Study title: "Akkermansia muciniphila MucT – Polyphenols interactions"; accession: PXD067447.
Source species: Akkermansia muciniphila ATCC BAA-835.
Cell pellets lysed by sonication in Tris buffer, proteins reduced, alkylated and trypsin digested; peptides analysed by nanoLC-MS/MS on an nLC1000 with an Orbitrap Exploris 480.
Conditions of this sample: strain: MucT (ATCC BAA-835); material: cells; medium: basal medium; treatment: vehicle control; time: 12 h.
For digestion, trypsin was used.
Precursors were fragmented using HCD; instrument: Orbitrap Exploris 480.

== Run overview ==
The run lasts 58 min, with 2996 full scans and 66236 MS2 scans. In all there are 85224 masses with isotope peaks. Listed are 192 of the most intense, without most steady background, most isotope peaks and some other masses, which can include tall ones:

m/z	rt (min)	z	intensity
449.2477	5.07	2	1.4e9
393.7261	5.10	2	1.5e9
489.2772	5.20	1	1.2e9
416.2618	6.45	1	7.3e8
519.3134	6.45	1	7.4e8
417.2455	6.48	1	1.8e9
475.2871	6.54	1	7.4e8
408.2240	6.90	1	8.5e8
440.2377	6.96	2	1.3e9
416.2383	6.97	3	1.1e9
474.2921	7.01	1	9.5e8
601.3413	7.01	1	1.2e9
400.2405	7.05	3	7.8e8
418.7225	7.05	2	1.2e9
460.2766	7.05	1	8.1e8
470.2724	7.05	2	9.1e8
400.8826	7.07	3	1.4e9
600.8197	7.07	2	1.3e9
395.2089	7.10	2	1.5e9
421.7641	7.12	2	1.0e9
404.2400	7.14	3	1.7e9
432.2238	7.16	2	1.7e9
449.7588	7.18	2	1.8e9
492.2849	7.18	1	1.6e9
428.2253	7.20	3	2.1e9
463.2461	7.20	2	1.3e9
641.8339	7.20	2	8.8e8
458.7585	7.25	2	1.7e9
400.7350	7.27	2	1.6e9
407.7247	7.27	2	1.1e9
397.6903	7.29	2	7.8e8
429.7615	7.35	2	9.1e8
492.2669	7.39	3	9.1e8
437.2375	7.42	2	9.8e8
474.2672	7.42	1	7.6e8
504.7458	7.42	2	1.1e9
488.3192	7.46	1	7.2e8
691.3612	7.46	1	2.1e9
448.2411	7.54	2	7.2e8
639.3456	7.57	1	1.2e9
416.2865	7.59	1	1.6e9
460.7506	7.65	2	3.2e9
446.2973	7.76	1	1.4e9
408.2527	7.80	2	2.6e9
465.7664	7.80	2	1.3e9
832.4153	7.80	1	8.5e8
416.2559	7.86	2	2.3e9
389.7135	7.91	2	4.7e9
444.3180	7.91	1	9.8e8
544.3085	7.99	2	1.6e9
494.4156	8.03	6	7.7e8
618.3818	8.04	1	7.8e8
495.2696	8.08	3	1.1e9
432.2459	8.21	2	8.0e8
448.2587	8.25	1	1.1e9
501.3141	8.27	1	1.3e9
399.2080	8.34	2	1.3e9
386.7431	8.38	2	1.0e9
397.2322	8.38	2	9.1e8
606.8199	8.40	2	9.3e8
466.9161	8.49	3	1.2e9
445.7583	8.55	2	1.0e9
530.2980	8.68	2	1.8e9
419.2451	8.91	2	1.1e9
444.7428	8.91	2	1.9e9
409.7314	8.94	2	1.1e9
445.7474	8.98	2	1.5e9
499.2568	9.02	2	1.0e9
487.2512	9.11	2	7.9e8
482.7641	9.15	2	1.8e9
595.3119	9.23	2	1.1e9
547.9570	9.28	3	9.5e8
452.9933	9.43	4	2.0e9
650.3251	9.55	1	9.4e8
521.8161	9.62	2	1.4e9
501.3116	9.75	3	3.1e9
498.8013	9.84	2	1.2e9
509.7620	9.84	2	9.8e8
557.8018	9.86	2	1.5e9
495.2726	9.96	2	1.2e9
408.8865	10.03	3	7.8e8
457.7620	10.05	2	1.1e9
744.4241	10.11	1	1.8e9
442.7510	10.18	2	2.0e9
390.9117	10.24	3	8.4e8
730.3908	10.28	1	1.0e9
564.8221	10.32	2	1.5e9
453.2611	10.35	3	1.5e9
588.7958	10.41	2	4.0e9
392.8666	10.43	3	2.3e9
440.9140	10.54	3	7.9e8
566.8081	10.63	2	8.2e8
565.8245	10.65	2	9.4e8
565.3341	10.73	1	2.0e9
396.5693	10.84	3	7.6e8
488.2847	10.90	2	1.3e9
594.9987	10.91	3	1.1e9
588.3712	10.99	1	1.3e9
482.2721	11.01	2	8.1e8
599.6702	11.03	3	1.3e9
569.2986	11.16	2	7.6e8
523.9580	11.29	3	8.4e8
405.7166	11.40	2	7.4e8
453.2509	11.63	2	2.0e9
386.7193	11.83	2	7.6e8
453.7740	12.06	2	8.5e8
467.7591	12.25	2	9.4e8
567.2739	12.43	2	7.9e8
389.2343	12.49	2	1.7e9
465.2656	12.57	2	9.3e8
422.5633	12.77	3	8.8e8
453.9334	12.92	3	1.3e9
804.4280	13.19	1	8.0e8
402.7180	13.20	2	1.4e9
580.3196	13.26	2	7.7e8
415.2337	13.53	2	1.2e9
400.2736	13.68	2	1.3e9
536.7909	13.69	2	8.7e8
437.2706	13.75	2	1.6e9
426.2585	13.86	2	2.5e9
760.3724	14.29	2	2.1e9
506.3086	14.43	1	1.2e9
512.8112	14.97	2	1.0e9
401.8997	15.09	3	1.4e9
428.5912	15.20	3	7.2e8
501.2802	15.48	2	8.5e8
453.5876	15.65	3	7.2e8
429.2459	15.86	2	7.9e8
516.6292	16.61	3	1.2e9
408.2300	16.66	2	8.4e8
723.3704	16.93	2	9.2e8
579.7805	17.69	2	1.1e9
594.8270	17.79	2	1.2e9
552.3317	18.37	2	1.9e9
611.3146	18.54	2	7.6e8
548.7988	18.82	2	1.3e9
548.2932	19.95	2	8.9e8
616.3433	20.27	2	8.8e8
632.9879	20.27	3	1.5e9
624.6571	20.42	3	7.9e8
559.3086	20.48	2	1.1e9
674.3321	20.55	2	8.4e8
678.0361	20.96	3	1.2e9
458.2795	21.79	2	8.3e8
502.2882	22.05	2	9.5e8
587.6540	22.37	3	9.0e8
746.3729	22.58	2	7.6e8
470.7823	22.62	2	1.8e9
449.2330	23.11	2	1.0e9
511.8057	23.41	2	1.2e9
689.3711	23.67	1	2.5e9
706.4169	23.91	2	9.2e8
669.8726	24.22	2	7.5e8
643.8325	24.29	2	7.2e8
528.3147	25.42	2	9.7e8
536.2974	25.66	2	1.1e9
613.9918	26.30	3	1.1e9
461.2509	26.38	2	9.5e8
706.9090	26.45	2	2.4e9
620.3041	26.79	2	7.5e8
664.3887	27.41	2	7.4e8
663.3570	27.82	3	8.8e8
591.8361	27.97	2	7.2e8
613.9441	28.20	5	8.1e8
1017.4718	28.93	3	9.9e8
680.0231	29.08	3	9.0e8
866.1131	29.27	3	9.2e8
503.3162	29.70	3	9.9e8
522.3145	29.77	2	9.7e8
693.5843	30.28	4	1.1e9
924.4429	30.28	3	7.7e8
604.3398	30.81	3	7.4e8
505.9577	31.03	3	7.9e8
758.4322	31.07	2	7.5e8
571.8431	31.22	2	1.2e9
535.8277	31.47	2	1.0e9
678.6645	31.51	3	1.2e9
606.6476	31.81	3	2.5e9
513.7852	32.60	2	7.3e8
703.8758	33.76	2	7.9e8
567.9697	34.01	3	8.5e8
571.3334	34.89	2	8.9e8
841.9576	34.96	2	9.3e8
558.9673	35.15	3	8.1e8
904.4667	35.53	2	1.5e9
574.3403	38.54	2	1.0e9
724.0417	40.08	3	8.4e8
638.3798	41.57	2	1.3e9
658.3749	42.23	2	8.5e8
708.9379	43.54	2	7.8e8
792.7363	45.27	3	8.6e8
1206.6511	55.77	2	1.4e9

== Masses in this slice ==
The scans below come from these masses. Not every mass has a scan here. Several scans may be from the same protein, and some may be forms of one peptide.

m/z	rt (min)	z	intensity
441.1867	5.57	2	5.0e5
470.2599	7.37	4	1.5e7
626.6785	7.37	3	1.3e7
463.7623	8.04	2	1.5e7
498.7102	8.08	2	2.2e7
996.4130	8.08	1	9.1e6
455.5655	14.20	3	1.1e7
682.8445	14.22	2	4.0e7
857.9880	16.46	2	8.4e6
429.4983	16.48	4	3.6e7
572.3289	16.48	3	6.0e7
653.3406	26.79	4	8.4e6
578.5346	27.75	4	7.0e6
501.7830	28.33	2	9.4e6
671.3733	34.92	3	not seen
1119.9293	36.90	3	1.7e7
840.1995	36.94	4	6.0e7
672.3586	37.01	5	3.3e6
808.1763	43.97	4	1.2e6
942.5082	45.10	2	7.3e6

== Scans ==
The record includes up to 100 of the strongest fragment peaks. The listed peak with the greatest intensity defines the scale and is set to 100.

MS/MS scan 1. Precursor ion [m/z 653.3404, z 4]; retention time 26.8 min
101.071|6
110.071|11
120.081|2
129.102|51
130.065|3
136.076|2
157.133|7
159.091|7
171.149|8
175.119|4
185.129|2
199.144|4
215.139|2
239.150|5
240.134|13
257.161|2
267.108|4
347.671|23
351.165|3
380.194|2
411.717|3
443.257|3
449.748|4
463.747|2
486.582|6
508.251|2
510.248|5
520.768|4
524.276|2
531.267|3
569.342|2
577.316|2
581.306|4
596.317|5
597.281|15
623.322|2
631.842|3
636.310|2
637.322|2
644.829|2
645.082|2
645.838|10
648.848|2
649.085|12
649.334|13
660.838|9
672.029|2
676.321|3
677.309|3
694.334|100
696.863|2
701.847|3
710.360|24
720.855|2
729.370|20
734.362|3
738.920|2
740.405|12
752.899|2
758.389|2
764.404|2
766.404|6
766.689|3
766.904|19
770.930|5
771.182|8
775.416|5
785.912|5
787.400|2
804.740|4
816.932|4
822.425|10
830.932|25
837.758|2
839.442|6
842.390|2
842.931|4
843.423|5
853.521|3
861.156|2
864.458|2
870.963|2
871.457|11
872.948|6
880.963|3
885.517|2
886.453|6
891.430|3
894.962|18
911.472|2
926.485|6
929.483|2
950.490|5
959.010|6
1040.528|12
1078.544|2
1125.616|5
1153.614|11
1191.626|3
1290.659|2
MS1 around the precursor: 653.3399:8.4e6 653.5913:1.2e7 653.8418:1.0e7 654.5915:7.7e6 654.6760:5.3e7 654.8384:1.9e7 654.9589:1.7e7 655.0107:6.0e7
Annotated peaks: 175.119 is y1 +R, 510.248 is y4 +GMF, 597.281 is y5 +S, 694.334 is y6 +P, 347.671 is y6^2, 822.425 is y7 +K, 411.717 is y7^2, 950.490 is y8 +Q, 1078.544 is y9 +Q, 1191.626 is y10 +L, 596.317 is y10^2, 660.838 is y11^2 +E, 729.370 is y12^2 +H, 486.582 is y12^3, 785.912 is y13^2 +I, 524.276 is y13^3, 842.931 is y14^2 +N, 804.740 is y20^3, 837.758 is y21^3 +V, 199.144 is b2 +VV, 569.342 is b5 +VRD, 740.405 is b7 +GN, 926.485 is b8 +W, 463.747 is b8^2, 1040.528 is b9 +N, 520.768 is b9^2, 1153.614 is b10 +I, 577.316 is b10^2, 1290.659 is b11 +H, 645.838 is b11^2, 710.360 is b12^2 +E, 766.904 is b13^2 +L, 830.932 is b14^2 +Q, 894.962 is b15^2 +Q, 959.010 is b16^2 +K, 672.029 is b17^3 +P, 676.321 is y6-H2O, 677.309 is y6-NH3, 531.267 is y9-NH3^2, 720.855 is y12-NH3^2, 637.322 is b11-NH3^2, 701.847 is b12-NH3^2, 758.389 is b13-NH3^2, 886.453 is b15-NH3^2, 171.149 is a2, 1125.616 is a10, 649.085 is parent-NH3^4, 257.161 is internal QK, 267.108 is internal HE, 380.194 is internal IHE, 508.251 is internal HELQ, 101.071 is Imm-Q, 110.071 is Imm-H, 120.081 is Imm-F, 159.091 is Imm-W, 649.334 is parent-NH3^4 iso1
Proposed peptides:
* VVVRDGNWNIHELQQKPSGMFR (99%)

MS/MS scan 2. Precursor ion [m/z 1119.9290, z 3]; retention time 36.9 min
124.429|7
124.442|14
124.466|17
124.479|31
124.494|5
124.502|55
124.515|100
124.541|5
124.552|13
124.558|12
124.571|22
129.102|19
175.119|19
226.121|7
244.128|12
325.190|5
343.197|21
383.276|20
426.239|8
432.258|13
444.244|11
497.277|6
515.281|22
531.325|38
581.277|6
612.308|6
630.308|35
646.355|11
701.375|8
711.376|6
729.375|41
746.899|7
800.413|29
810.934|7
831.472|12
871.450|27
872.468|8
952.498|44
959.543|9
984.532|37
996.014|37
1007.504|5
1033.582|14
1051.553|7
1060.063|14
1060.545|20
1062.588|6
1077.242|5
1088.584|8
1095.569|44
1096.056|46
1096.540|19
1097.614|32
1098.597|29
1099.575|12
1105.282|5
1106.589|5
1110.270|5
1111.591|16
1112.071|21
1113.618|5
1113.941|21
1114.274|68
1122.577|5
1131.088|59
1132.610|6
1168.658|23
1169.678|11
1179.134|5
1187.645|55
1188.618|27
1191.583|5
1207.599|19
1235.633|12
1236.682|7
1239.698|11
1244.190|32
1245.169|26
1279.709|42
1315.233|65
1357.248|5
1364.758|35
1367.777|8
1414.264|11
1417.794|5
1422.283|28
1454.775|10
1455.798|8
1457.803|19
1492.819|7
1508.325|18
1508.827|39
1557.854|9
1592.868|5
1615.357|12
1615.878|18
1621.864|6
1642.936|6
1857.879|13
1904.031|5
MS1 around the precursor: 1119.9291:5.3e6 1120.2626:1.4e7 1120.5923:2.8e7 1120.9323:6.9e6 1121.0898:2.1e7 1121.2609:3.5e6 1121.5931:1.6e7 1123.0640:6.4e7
Annotated peaks: 175.119 is y1 +R, 432.258 is y4 +GSI, 531.325 is y5 +V, 646.355 is y6 +D, 831.472 is y8 +GK, 959.543 is y9 +Q, 1088.584 is y10 +E, 1235.633 is y11 +F, 746.899 is y13^2 +KE, 810.934 is y14^2 +Q, 952.498 is y17^2 +PSV, 996.014 is y18^2 +S, 1060.063 is y19^2 +Q, 1095.569 is y20^2 +A, 1131.088 is y21^2 +A, 1187.645 is y22^2 +L, 1364.758 is y26^2, 1557.854 is y30^2, 1615.357 is y31^2 +D, 244.128 is b2 +KD, 343.197 is b3 +V, 444.244 is b4 +T, 515.281 is b5 +A, 630.308 is b6 +D, 729.375 is b7 +V, 800.413 is b8 +A, 871.450 is b9 +A, 984.532 is b10 +L, 1097.614 is b11 +L, 1168.658 is b12 +A, 1239.698 is b13 +A, 1367.777 is b14 +Q, 1454.775 is b15 +S, 1122.577 is y21-NH3^2, 226.121 is b2-H2O, 325.190 is b3-H2O, 426.239 is b4-H2O, 497.277 is b5-H2O, 612.308 is b6-H2O, 711.376 is b7-H2O, 1621.864 is b17-NH3, 1113.941 is parent-H2O^3, 1114.274 is parent-H2O^3 iso1
Proposed peptides:
* KDVTADVAALLAAQSPSVQKEFEQGKDVGSIR (99%)

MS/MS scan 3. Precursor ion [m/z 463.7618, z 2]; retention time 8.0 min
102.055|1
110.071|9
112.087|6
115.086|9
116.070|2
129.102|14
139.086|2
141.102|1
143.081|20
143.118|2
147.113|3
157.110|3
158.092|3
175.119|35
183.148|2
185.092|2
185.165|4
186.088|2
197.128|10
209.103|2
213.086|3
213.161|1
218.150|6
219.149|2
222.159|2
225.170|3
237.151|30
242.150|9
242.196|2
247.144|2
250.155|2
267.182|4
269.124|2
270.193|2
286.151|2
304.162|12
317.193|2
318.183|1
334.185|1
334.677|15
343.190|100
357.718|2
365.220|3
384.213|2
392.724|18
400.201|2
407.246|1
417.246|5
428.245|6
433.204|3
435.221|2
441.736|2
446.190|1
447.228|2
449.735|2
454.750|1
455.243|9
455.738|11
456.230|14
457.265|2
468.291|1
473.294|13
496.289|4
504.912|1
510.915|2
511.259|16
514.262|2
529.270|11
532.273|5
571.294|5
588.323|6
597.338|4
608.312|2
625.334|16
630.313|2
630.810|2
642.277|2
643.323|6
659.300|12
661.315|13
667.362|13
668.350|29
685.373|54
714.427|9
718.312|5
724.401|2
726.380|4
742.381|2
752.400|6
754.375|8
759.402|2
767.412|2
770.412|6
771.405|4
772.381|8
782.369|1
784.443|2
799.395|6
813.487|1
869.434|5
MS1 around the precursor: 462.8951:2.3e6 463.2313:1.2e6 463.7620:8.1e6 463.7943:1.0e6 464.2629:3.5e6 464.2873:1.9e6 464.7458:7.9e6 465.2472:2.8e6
Annotated peaks: 175.119 is y1 +R, 473.294 is y4 +AAR, 237.151 is y4^2, 588.323 is y5 +D, 685.373 is y6 +P, 343.190 is y6^2, 784.443 is y7 +V, 392.724 is y7^2, 428.245 is y8^2 +A, 143.081 is b2 +AA, 242.150 is b3 +V, 752.400 is b8, 157.110 is y1-H2O, 158.092 is y1-NH3, 571.294 is y5-NH3, 286.151 is y5-NH3^2, 667.362 is y6-H2O, 668.350 is y6-NH3, 334.185 is y6-H2O^2, 334.677 is y6-NH3^2, 767.412 is y7-NH3, 384.213 is y7-NH3^2, 115.086 is a2, 185.092 is internal PD-CO, 197.128 is internal VP, 213.086 is internal PD, 511.259 is internal PDAAR, 112.087 is Imm-R-NH3
Proposed peptides:
* AAVPDAARR (99%)

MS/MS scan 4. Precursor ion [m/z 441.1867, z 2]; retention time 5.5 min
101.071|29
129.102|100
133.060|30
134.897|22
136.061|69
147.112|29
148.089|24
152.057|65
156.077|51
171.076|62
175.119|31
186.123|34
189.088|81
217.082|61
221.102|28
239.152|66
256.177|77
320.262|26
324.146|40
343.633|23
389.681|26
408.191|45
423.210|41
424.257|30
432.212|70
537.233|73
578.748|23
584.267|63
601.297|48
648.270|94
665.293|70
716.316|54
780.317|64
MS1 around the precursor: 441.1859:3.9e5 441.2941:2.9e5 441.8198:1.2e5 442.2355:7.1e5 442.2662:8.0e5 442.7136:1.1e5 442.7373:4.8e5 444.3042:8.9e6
Annotated peaks: 147.112 is y1 +K, 408.191 is y3 +NM[Oxidation], 537.233 is y4 +E, 665.293 is y5 +Q, 780.317 is y6 +D, 217.082 is b2 +TD, 129.102 is y1-H2O, 601.297 is y5-CH4SO, 648.270 is y5-NH3, 324.146 is y5-H2O^2, 716.316 is y6-CH4SO, 189.088 is a2, 101.071 is Imm-Q
Proposed peptides:
* TDQENM[Oxidation]K (99%)

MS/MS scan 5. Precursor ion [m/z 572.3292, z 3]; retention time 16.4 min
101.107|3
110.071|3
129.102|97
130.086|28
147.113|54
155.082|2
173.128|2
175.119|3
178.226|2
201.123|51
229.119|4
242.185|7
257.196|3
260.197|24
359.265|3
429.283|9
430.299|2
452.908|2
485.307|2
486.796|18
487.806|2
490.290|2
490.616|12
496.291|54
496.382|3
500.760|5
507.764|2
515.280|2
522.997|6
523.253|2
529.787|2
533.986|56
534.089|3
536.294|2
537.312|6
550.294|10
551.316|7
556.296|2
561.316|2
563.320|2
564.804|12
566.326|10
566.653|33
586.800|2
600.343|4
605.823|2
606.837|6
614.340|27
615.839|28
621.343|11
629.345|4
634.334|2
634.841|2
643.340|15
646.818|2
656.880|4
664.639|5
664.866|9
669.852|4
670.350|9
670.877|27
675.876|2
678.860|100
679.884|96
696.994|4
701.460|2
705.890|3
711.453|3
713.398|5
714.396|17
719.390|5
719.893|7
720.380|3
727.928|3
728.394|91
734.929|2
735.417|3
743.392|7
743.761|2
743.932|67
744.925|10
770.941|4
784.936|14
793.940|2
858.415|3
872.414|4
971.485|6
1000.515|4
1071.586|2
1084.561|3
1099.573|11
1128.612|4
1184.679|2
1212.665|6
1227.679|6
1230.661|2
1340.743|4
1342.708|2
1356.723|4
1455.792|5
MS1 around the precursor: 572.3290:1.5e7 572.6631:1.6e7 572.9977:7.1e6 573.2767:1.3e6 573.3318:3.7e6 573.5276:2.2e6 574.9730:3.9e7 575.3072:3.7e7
Annotated peaks: 147.113 is y1 +K, 260.197 is y2 +I, 359.265 is y3 +V, 430.299 is y4 +A, 701.460 is y7 +ASL, 429.283 is y8^2 +R, 486.796 is y9^2 +D, 551.316 is y10^2 +E, 1230.661 is y11 +E, 615.839 is y11^2, 679.884 is y12^2 +K, 743.932 is y13^2 +K, 496.291 is y13^3, 533.986 is y14^3 +I, 229.119 is b2 +DI, 485.307 is b4 +KK, 743.392 is b6 +EE, 858.415 is b7 +D, 507.764 is b8^2 +R, 586.800 is b10^2 +AS, 643.340 is b11^2 +L, 1356.723 is b12 +A, 678.860 is b12^2, 1455.792 is b13 +V, 728.394 is b13^2, 784.936 is b14^2 +I, 129.102 is y1-H2O, 130.086 is y1-NH3, 242.185 is y2-H2O, 1212.665 is y11-H2O, 606.837 is y11-H2O^2, 1340.743 is y12-H2O, 670.877 is y12-H2O^2, 734.929 is y13-H2O^2, 735.417 is y13-NH3^2, 634.334 is b11-H2O^2, 669.852 is b12-H2O^2, 670.350 is b12-NH3^2, 719.390 is b13-H2O^2, 201.123 is a2, 566.326 is parent-H2O^3, 566.653 is parent-NH3^3, 257.196 is internal KK, 515.280 is internal KKEE, 101.107 is Imm-K, 634.841 is b11-H2O^2 iso1, 719.893 is b13-H2O^2 iso1
Proposed peptides:
* DIKKEEDRASLAVIK (99%)

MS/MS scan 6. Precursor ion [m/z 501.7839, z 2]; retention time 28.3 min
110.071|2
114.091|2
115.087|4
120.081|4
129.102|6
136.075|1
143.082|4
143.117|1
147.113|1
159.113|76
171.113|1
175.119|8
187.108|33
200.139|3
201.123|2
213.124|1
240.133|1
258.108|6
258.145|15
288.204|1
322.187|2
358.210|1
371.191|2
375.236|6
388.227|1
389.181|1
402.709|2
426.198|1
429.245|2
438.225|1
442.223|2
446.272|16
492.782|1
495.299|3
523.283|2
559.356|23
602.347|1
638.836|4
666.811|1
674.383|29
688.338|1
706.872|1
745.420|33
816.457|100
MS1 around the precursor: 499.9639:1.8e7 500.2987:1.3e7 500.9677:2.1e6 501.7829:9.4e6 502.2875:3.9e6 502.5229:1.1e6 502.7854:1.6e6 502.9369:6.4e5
Annotated peaks: 175.119 is y1 +R, 288.204 is y2 +L, 375.236 is y3 +S, 446.272 is y4 +A, 559.356 is y5 +L, 674.383 is y6 +D, 745.420 is y7 +A, 816.457 is y8 +A, 187.108 is b2 +SV, 258.145 is b3 +A, 358.210 is y3-NH3, 429.245 is y4-NH3, 240.133 is b3-H2O, 426.198 is b5-H2O, 159.113 is a2, 492.782 is parent-H2O^2, 115.087 is internal AA-CO, 143.082 is internal AA, 143.117 is internal VA-CO, 171.113 is internal VA, 201.123 is internal SL, 258.108 is internal AAD, 371.191 is internal AADL
Proposed peptides:
* SVAADLASLR (99%)

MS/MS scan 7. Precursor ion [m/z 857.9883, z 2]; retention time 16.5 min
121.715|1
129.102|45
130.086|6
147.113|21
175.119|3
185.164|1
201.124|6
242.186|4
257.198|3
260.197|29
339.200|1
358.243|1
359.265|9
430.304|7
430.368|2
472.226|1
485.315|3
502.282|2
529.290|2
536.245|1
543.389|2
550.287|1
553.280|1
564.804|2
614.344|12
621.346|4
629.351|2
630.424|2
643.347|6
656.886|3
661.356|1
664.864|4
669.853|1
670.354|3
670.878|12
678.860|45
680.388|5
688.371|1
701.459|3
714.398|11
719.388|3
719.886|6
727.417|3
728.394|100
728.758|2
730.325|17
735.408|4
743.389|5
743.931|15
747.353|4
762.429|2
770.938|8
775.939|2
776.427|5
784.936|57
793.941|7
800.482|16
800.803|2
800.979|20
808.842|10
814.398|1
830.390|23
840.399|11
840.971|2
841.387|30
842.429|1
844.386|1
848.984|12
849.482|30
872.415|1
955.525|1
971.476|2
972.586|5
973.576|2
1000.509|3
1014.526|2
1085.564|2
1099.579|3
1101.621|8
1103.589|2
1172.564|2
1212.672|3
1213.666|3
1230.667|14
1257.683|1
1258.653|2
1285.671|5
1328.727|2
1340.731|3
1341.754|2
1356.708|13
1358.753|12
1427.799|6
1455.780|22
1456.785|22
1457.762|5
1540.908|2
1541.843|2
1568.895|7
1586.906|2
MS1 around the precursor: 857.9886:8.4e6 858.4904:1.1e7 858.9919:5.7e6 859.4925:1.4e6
The same neutral mass as scan 5, at another charge and at about the same time. Shared peaks include that scan's b14^2, y1, y2, y3, y4, y7, y11 and y13^2.
Annotated peaks: 147.113 is y1 +K, 260.197 is y2 +I, 359.265 is y3 +V, 430.304 is y4 +A, 543.389 is y5 +L, 630.424 is y6 +S, 701.459 is y7 +A, 972.586 is y9 +DR, 1101.621 is y10 +E, 1230.667 is y11 +E, 1358.753 is y12 +K, 743.931 is y13^2 +K, 800.482 is y14^2 +I, 485.315 is b4, 614.344 is b5 +E, 743.389 is b6 +E, 1014.526 is b8 +DR, 1085.564 is b9 +A, 1285.671 is b11 +SL, 643.347 is b11^2, 1356.708 is b12 +A, 678.860 is b12^2, 1455.780 is b13 +V, 728.394 is b13^2, 1568.895 is b14 +I, 784.936 is b14^2, 129.102 is y1-H2O, 130.086 is y1-NH3, 242.186 is y2-H2O, 1212.672 is y11-H2O, 1213.666 is y11-NH3, 1340.731 is y12-H2O, 1341.754 is y12-NH3, 670.878 is y12-H2O^2, 735.408 is y13-NH3^2, 339.200 is b3-H2O, 840.399 is b7-H2O, 841.387 is b7-NH3, 669.853 is b12-H2O^2, 670.354 is b12-NH3^2, 719.388 is b13-H2O^2, 719.886 is b13-NH3^2, 775.939 is b14-H2O^2, 776.427 is b14-NH3^2, 201.124 is a2, 1257.683 is a11, 848.984 is parent-H2O^2, 849.482 is parent-NH3^2, 257.198 is internal KK, 800.979 is y14^2 iso1, 1456.785 is b13 iso1
Proposed peptides:
* DIKKEEDRASLAVIK (99%)

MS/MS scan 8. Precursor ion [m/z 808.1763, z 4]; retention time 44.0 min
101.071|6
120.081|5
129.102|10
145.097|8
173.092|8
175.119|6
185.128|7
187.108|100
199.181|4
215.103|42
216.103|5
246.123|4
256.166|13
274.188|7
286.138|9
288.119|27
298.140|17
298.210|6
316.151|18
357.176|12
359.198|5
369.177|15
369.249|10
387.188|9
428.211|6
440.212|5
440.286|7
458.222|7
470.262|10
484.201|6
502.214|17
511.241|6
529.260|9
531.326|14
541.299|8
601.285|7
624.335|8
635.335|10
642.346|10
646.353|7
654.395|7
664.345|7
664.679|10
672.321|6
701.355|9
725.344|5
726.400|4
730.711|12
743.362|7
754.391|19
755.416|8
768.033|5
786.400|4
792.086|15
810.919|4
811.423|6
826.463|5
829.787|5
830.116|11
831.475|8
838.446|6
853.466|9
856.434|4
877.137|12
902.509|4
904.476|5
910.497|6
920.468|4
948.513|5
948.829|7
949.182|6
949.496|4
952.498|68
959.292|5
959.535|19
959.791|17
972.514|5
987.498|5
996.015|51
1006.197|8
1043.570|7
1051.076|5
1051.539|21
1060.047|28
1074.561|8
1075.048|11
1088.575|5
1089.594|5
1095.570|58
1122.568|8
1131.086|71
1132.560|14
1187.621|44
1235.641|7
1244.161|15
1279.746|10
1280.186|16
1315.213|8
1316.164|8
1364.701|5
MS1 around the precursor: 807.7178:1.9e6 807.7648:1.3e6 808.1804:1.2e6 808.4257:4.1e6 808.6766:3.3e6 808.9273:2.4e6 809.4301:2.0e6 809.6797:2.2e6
Compared with scan 2, the neutral mass is about 128.09 Da lighter. The peaks in common include that scan's y11, y14^2, y17^2, y18^2, y19^2, y20^2, y21^2 and y22^2. Shifted by that mass: scan 2's b3 to 215.103 (b2 here), b4 to 316.151 (b3 here), b5 to 387.188 (b4 here), b6 to 502.214 (b5 here), b7 to 601.285 (b6 here).
Annotated peaks: 175.119 is y1 +R, 531.326 is y5, 646.353 is y6 +D, 831.475 is y8 +GK, 959.535 is y9 +Q, 1088.575 is y10 +E, 1235.641 is y11 +F, 1364.701 is y12 +E, 810.919 is y14^2 +QK, 952.498 is y17^2 +PSV, 635.335 is y17^3, 996.015 is y18^2 +S, 664.345 is y18^3, 1060.047 is y19^2 +Q, 1095.570 is y20^2 +A, 730.711 is y20^3, 1131.086 is y21^2 +A, 754.391 is y21^3, 1187.621 is y22^2 +L, 792.086 is y22^3, 1244.161 is y23^2 +L, 829.787 is y23^3, 853.466 is y24^3 +A, 1315.213 is y25^2 +A, 877.137 is y25^3, 948.513 is y27^3 +DV, 215.103 is b2 +DV, 316.151 is b3 +T, 387.188 is b4 +A, 502.214 is b5 +D, 601.285 is b6 +V, 672.321 is b7 +A, 743.362 is b8 +A, 856.434 is b9 +L, 987.498 is y18-NH3^2, 1051.539 is y19-NH3^2, 1122.568 is y21-NH3^2, 298.140 is b3-H2O, 369.177 is b4-H2O, 484.201 is b5-H2O, 725.344 is b8-H2O, 187.108 is a2, 145.097 is internal TA-CO, 173.092 is internal TA, 185.128 is internal AL, 256.166 is internal AAL, 286.138 is internal ADV, 288.119 is internal TAD, 357.176 is internal ADVA, 369.249 is internal AALL, 101.071 is Imm-Q, 120.081 is Imm-F, 664.679 is y18^3 iso1, 811.423 is y14^2 iso1, 830.116 is y23^3 iso1
Proposed peptides:
* DVTADVAALLAAQSPSVQKEFEQGKDVGSIR (99%)

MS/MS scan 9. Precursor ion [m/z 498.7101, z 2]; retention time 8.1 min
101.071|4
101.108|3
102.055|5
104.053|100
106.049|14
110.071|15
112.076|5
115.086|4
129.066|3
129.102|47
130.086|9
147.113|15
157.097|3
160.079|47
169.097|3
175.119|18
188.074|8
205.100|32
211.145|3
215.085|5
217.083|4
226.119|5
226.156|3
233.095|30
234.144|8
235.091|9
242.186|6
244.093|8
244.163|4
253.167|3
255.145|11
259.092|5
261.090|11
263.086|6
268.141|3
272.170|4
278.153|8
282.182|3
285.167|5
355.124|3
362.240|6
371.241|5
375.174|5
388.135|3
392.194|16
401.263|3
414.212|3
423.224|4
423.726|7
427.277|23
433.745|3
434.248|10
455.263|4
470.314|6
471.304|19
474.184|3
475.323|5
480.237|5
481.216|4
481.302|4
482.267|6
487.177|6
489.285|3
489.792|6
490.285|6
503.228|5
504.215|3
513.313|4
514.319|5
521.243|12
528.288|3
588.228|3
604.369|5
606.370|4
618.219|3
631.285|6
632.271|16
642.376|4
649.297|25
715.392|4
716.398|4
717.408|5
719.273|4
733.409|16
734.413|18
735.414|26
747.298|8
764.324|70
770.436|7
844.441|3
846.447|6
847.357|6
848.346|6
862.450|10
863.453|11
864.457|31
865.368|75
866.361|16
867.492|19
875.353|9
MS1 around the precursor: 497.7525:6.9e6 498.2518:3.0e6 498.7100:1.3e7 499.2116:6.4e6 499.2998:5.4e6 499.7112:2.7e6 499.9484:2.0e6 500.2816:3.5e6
Annotated peaks: 147.113 is y1 +K, 278.153 is y2 +M, 392.194 is y3 +N, 521.243 is y4 +E, 649.297 is y5 +Q, 764.324 is y6 +D, 865.368 is y7 +T, 233.095 is b2 +MT, 719.273 is b6, 129.102 is y1-H2O, 130.086 is y1-NH3, 503.228 is y4-H2O, 504.215 is y4-NH3, 631.285 is y5-H2O, 632.271 is y5-NH3, 747.298 is y6-NH3, 847.357 is y7-H2O, 848.346 is y7-NH3, 215.085 is b2-H2O, 205.100 is a2, 217.083 is internal TD, 244.093 is internal DQ, 474.184 is internal TDQE, 487.177 is internal DQEN, 101.071 is Imm-Q, 101.108 is Imm-K, 102.055 is Imm-E, 104.053 is Imm-M
Proposed peptides:
* MTDQENMK (99%)
Probably mixed in: MEEELKSK [z=2] - 234.144 is y2, 261.090 is b2, 362.240 is y3, 475.323 is y4, 604.369 is y5, 733.409 is y6, 862.450 is y7

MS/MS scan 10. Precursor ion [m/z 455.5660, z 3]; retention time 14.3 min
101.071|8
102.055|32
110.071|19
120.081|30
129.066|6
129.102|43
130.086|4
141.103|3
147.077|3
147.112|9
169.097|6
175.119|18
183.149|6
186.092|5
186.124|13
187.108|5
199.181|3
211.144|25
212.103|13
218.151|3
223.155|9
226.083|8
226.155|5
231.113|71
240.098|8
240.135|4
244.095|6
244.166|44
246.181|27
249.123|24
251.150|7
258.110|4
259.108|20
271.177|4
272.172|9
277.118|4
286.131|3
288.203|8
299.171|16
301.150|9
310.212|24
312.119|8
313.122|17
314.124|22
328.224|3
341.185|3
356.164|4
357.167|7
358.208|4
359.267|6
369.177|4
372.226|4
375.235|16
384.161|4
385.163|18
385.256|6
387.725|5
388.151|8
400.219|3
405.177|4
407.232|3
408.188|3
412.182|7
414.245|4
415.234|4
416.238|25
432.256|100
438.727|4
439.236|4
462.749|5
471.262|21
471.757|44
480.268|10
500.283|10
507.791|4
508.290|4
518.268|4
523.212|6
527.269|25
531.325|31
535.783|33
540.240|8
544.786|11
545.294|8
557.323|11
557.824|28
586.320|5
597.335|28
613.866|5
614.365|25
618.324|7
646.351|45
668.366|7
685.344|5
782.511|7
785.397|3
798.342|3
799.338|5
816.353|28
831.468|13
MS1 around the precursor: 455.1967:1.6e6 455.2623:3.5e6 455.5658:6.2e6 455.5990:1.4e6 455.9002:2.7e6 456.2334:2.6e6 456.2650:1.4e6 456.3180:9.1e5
Against scan 8, the neutral mass is about 1865.00 Da lighter. Recurring here: scan 8's y1, y5, y6 and y8.
Annotated peaks: 175.119 is y1 +R, 288.203 is y2 +I, 375.235 is y3 +S, 432.256 is y4 +G, 531.325 is y5 +V, 646.351 is y6 +D, 387.725 is y7^2 +K, 831.468 is y8 +G, 416.238 is y8^2, 480.268 is y9^2 +Q, 544.786 is y10^2 +E, 618.324 is y11^2 +F, 277.118 is b2 +EF, 271.177 is y2-NH3, 358.208 is y3-NH3, 414.245 is y4-H2O, 415.234 is y4-NH3, 407.232 is y8-H2O^2, 471.262 is y9-H2O^2, 471.757 is y9-NH3^2, 535.783 is y10-H2O^2, 259.108 is b2-H2O, 388.151 is b3-H2O, 816.353 is b7-H2O, 102.055 is a1, 249.123 is a2, 186.124 is internal GK, 240.098 is internal EQ-H2O, 258.110 is internal EQ, 301.150 is internal GKD, 400.219 is internal GKDV, 405.177 is internal FEQ, 101.071 is Imm-Q, 120.081 is Imm-F
Proposed peptides:
* EFEQGKDVGSIR (99%)

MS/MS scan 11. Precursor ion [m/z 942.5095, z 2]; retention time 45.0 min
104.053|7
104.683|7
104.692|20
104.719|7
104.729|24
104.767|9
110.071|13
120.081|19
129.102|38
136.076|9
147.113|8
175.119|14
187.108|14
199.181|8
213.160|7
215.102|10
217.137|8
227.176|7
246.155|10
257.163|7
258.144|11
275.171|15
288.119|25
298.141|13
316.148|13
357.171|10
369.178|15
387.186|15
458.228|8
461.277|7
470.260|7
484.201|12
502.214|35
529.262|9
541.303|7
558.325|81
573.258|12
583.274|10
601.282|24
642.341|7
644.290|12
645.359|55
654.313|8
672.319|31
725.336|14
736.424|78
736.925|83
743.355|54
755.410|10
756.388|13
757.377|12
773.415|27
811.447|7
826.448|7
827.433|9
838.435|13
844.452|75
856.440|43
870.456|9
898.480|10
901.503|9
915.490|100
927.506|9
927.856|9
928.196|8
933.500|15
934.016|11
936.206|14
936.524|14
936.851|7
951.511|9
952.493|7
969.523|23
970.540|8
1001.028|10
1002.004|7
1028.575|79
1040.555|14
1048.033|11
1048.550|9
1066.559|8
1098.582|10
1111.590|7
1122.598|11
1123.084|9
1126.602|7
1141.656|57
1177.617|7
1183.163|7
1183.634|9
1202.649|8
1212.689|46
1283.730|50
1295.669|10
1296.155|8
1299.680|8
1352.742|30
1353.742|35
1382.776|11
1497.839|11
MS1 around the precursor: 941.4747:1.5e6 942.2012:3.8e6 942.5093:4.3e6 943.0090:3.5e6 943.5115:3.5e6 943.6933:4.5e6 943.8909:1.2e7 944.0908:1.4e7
Compared with scan 8, the neutral mass is about 1345.67 Da lighter. The peaks in common include that scan's b2, b3, b4, b5, b6, b7, b8 and b9.
Annotated peaks: 147.113 is y1 +K, 275.171 is y2 +Q, 461.277 is y4 +SV, 558.325 is y5 +P, 645.359 is y6 +S, 773.415 is y7 +Q, 844.452 is y8 +A, 915.490 is y9 +A, 1028.575 is y10 +L, 1141.656 is y11 +L, 1212.689 is y12 +A, 1283.730 is y13 +A, 1497.839 is y15 +DV, 215.102 is b2 +DV, 316.148 is b3 +T, 387.186 is b4 +A, 502.214 is b5 +D, 601.282 is b6 +V, 672.319 is b7 +A, 743.355 is b8 +A, 856.440 is b9 +L, 969.523 is b10 +L, 1040.555 is b11 +A, 1111.590 is b12 +A, 129.102 is y1-H2O, 257.163 is y2-H2O, 258.144 is y2-NH3, 541.303 is y5-NH3, 755.410 is y7-H2O, 756.388 is y7-NH3, 826.448 is y8-H2O, 827.433 is y8-NH3, 298.141 is b3-H2O, 369.178 is b4-H2O, 484.201 is b5-H2O, 583.274 is b6-H2O, 654.313 is b7-H2O, 838.435 is b9-H2O, 951.511 is b10-H2O, 187.108 is a2, 933.500 is parent-H2O^2, 199.181 is internal LL-CO, 227.176 is internal LL, 288.119 is internal TAD
Proposed peptides:
* DVTADVAALLAAQSPSVQK (99%)

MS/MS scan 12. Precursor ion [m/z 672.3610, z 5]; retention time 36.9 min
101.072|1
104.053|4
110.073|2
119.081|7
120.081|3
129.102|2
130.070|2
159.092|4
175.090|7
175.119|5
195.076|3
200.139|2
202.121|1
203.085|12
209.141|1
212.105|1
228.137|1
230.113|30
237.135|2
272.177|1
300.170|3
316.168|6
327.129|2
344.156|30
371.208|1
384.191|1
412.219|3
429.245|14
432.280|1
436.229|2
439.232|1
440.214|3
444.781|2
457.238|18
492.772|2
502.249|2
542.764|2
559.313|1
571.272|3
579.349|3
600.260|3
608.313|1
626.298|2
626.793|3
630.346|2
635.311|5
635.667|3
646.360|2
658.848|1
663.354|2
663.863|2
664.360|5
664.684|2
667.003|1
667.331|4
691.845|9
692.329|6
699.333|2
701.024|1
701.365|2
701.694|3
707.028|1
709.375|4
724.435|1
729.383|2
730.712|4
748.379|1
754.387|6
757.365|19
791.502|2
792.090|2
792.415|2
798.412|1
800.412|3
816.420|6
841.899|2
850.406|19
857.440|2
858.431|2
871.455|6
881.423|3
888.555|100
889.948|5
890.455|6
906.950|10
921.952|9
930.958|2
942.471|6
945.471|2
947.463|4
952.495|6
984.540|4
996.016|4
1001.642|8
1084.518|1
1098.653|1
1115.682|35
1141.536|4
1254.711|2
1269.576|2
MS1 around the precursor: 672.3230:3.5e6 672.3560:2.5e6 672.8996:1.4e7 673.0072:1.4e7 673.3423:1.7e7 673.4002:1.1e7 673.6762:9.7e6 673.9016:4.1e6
Same neutral mass as scan 2, at another charge and at about the same time. Recurring here: that scan's b7, b8, b9, b10, y1, y6, y17^2 and y18^2.
Annotated peaks: 175.119 is y1 +R, 646.360 is y6, 952.495 is y17^2, 996.016 is y18^2 +S, 707.028 is y19^3 +Q, 730.712 is y20^3 +A, 754.387 is y21^3 +A, 792.090 is y22^3 +L, 729.383 is b7, 800.412 is b8 +A, 871.455 is b9 +A, 436.229 is b9^2, 984.540 is b10 +L, 492.772 is b10^2, 101.072 is Imm-Q, 120.081 is Imm-F
Proposed peptides:
* KDVTADVAALLAAQSPSVQKEFEQGKDVGSIR (90%)
Probably mixed in: TQNIPVIFLTAK [z=2] - 230.113 is b2, 344.156 is b3, 432.280 is y4, 457.238 is b4, 579.349 is y5, 791.502 is y7, 888.555 is y8, 1001.642 is y9, 1115.682 is y10

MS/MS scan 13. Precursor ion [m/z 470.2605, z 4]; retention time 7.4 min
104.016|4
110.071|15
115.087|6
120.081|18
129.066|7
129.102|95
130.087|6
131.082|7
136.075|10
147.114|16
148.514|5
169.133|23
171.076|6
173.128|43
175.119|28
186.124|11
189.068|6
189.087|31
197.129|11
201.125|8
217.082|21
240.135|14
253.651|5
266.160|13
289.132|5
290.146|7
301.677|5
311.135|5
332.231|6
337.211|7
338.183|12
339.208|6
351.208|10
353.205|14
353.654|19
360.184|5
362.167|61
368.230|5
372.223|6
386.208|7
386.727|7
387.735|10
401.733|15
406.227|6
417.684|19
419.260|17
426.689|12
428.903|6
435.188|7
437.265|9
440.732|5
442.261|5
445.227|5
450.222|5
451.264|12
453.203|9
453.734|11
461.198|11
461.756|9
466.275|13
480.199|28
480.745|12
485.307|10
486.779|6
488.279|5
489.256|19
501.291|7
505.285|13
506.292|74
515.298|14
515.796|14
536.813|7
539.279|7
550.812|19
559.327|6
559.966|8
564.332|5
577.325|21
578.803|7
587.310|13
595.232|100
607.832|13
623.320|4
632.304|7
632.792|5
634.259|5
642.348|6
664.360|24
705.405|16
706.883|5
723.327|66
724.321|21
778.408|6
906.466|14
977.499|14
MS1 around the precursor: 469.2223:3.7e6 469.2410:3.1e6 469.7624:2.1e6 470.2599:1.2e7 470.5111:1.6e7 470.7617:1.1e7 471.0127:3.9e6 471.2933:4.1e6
Annotated peaks: 147.114 is y1 +K, 332.231 is y3 +GK, 419.260 is y4 +S, 506.292 is y5 +S, 253.651 is y5^2, 577.325 is y6 +A, 664.360 is y7 +S, 778.408 is y8 +N, 906.466 is y10 +GA, 453.734 is y10^2, 977.499 is y11 +A, 489.256 is y11^2, 587.310 is y13^2 +PV, 706.883 is y16^2 +PAA, 559.966 is y18^3 +HK, 201.125 is b2 +TV, 338.183 is b3 +H, 466.275 is b4 +K, 705.405 is b7 +PAA, 353.205 is b7^2, 401.733 is b8^2 +P, 451.264 is b9^2 +V, 486.779 is b10^2 +A, 515.298 is b11^2 +G, 550.812 is b12^2 +A, 607.832 is b13^2 +N, 129.102 is y1-H2O, 130.087 is y1-NH3, 488.279 is y5-H2O, 559.327 is y6-H2O, 445.227 is y10-NH3^2, 480.745 is y11-NH3^2, 578.803 is y13-NH3^2, 442.261 is b9-H2O^2, 642.348 is b14-H2O^2, 173.128 is a2, 240.135 is internal PAA, 368.230 is internal KPAA, 110.071 is Imm-H, 515.796 is b11^2 iso1
Proposed peptides:
* TVHKPAAPVAGANSASSGKK (99%)

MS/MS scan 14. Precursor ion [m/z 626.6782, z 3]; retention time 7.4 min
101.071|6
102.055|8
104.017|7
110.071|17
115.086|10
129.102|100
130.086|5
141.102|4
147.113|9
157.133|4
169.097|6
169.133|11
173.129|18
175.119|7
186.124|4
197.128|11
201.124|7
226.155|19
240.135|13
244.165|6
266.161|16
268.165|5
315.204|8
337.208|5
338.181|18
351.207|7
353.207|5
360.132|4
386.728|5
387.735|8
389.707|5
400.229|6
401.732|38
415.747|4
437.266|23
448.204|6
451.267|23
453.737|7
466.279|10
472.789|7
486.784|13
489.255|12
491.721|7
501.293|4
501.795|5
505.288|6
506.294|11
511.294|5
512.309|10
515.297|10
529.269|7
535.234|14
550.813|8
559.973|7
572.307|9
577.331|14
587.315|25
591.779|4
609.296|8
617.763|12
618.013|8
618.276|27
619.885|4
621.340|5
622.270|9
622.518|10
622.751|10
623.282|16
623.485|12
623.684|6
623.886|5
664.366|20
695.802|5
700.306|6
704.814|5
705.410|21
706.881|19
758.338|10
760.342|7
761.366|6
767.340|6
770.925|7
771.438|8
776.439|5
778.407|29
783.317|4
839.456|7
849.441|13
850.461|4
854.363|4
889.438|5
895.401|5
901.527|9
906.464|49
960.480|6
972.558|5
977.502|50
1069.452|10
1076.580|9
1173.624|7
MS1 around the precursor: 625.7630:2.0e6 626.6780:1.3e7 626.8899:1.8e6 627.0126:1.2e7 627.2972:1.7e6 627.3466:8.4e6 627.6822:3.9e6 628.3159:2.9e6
The same neutral mass as scan 13, at another charge and at about the same time. The peaks in common include that scan's y8, y10, y10^2, y11, y11^2, y13^2, y16^2 and y18^3.
Annotated peaks: 147.113 is y1 +K, 506.294 is y5, 577.331 is y6 +A, 664.366 is y7 +S, 778.407 is y8 +N, 389.707 is y8^2, 849.441 is y9 +A, 906.464 is y10 +G, 453.737 is y10^2, 977.502 is y11 +A, 489.255 is y11^2, 1076.580 is y12 +V, 1173.624 is y13 +P, 587.315 is y13^2, 706.881 is y16^2 +PAA, 770.925 is y17^2 +K, 839.456 is y18^2 +H, 559.973 is y18^3, 201.124 is b2 +TV, 338.181 is b3 +H, 466.279 is b4 +K, 705.410 is b7 +PAA, 353.207 is b7^2, 401.732 is b8^2 +P, 901.527 is b9 +V, 451.267 is b9^2, 972.558 is b10 +A, 486.784 is b10^2, 515.297 is b11^2 +G, 550.813 is b12^2 +A, 129.102 is y1-H2O, 130.086 is y1-NH3, 315.204 is y3-NH3, 889.438 is y10-NH3, 960.480 is y11-NH3, 173.129 is a2, 141.102 is internal PA-CO, 169.097 is internal PA, 169.133 is internal PV-CO, 186.124 is internal GK, 197.128 is internal PV, 226.155 is internal KP, 240.135 is internal PAA, 266.161 is internal HK, 268.165 is internal APV, 110.071 is Imm-H
Proposed peptides:
* TVHKPAAPVAGANSASSGKK (99%)

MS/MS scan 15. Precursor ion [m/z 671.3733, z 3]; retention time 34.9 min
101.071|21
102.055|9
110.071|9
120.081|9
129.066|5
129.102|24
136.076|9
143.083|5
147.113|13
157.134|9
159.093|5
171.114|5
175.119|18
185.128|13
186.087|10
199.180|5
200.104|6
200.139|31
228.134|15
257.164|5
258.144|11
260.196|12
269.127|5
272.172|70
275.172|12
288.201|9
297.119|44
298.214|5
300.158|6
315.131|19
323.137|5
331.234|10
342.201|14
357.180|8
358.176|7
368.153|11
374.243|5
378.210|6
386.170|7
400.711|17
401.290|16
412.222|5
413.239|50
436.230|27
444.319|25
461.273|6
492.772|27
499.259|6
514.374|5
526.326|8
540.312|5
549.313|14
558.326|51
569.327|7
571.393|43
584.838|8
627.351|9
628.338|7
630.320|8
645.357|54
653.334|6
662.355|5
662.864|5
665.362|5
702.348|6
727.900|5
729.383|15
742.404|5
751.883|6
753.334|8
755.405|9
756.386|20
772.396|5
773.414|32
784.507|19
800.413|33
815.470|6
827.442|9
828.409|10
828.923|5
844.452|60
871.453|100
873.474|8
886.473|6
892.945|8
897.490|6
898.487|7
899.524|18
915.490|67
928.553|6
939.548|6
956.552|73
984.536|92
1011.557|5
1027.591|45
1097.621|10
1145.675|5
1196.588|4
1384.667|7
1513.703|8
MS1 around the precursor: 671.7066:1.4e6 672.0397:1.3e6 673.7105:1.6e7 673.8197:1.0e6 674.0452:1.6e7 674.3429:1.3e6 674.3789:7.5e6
Compared with scan 11, the neutral mass is about 128.09 Da heavier. The peaks in common include scan 11's y1, y2, y4, y5, y6, y7, y8 and y9. Shifted by that mass: scan 11's b6 to 729.383 (b7 here), b7 to 800.413 (b8 here), b8 to 871.453 (b9 here), b9 to 984.536 (b10 here), b10 to 1097.621 (b11 here).
Annotated peaks: 147.113 is y1 +K, 275.172 is y2 +Q, 374.243 is y3 +V, 461.273 is y4 +S, 558.326 is y5 +P, 645.357 is y6 +S, 773.414 is y7 +Q, 844.452 is y8 +A, 915.490 is y9 +A, 258.144 is b5^2, 729.383 is b7 +DV, 800.413 is b8 +A, 400.711 is b8^2, 871.453 is b9 +A, 436.230 is b9^2, 984.536 is b10 +L, 492.772 is b10^2, 1097.621 is b11 +L, 549.313 is b11^2, 584.838 is b12^2 +A, 727.900 is b15^2 +AQS, 129.102 is y1-H2O, 540.312 is y5-H2O, 627.351 is y6-H2O, 628.338 is y6-NH3, 755.405 is y7-H2O, 756.386 is y7-NH3, 378.210 is y7-H2O^2, 897.490 is y9-H2O, 1011.557 is y10-NH3, 665.362 is parent-H2O^3, 143.083 is internal AA, 157.134 is internal AL-CO, 171.114 is internal VA, 185.128 is internal AL, 200.104 is internal AQ, 200.139 is internal VQ-CO, 228.134 is internal VQ, 298.214 is internal ALL, 357.180 is internal ADVA, 412.222 is internal PSVQ, 101.071 is Imm-Q
Proposed peptides:
* KDVTADVAALLAAQSPSVQK (99%)

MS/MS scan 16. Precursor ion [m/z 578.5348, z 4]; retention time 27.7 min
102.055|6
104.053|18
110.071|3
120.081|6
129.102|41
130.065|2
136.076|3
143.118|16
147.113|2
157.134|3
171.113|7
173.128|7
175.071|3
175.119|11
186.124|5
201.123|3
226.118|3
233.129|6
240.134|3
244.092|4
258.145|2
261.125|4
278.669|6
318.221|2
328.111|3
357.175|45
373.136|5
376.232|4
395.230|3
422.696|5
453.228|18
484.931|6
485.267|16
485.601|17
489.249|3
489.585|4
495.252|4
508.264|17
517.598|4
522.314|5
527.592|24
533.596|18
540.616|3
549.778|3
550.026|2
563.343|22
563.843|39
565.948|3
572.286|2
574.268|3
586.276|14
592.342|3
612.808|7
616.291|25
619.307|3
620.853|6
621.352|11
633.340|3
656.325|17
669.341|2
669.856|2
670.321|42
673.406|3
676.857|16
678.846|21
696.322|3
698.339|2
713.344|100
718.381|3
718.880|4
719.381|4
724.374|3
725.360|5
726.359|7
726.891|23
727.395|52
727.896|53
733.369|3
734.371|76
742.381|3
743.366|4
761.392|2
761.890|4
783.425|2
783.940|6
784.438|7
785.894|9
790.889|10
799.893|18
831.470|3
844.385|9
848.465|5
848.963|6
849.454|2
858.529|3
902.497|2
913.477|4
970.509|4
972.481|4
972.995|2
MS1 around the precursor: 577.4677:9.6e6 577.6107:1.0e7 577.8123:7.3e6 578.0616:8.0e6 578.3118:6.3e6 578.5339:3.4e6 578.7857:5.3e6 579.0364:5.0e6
Annotated peaks: 175.119 is y1 +R, 453.228 is y3 +FM, 616.291 is y4 +Y, 713.344 is y5 +P, 357.175 is y5^2, 844.385 is y6 +M, 422.696 is y6^2, 972.481 is y7 +K, 619.307 is y15^3, 549.778 is y18^4 +SPR, 586.276 is b10^2, 670.321 is b12^2 +PA, 734.371 is b13^2 +K, 799.893 is b14^2 +M, 533.596 is b14^3, 565.948 is b15^3 +P, 696.322 is y5-NH3, 725.360 is b13-H2O^2, 790.889 is b14-H2O^2, 175.071 is a2, 233.129 is internal PY-CO, 261.125 is internal PY, 102.055 is Imm-E, 104.053 is Imm-M, 120.081 is Imm-F, 136.076 is Imm-Y, 550.026 is y18^4 iso1
Proposed peptides:
* DSPRPGERFEPAKMPYFMR (90%)

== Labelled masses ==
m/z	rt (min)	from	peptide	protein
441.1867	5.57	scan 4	TDQENM[Oxidation]K	General substrate transporter (B2UNE5)
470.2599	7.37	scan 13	TVHKPAAPVAGANSASSGKK	ErfK/YbiS/YcfS/YnhG family protein (B2UNB2)
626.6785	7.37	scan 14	TVHKPAAPVAGANSASSGKK	ErfK/YbiS/YcfS/YnhG family protein (B2UNB2)
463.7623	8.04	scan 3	AAVPDAARR	General substrate transporter (B2UNE5)
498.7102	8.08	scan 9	MTDQENMK	General substrate transporter (B2UNE5)
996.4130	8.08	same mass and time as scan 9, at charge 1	MTDQENMK	General substrate transporter (B2UNE5)
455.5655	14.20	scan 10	EFEQGKDVGSIR	General substrate transporter (B2UNE5)
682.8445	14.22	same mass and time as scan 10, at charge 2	EFEQGKDVGSIR	General substrate transporter (B2UNE5)
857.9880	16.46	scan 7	DIKKEEDRASLAVIK	General substrate transporter (B2UNE5)
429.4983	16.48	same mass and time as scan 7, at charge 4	DIKKEEDRASLAVIK	General substrate transporter (B2UNE5)
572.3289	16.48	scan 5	DIKKEEDRASLAVIK	General substrate transporter (B2UNE5)
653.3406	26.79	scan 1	VVVRDGNWNIHELQQKPSGMFR	ErfK/YbiS/YcfS/YnhG family protein (B2UNB2)
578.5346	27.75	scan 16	DSPRPGERFEPAKMPYFMR	ErfK/YbiS/YcfS/YnhG family protein (B2UNB2)
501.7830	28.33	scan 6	SVAADLASLR	cobQ
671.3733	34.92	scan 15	KDVTADVAALLAAQSPSVQK	General substrate transporter (B2UNE5)
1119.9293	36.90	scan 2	KDVTADVAALLAAQSPSVQKEFEQGKDVGSIR	General substrate transporter (B2UNE5)
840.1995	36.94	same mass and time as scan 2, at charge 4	KDVTADVAALLAAQSPSVQKEFEQGKDVGSIR	General substrate transporter (B2UNE5)
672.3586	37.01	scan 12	KDVTADVAALLAAQSPSVQKEFEQGKDVGSIR	General substrate transporter (B2UNE5)
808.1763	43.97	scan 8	DVTADVAALLAAQSPSVQKEFEQGKDVGSIR	General substrate transporter (B2UNE5)
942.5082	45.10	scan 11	DVTADVAALLAAQSPSVQK	General substrate transporter (B2UNE5)

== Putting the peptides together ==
- Scans 1, 13, 14 and 16: 3 peptides of ErfK/YbiS/YcfS/YnhG family protein (Amuc_0385, B2UNB2). These scans cover residues 144-162 and 204-245 of its 292 residues.
- Scans 2, 3, 4, 5, 7, 8, 9, 10, 11, 12 and 15: 9 peptides of General substrate transporter (Amuc_0419, B2UNE5). These scans cover residues 1-17, 377-408 and 478-492 of its 653 residues.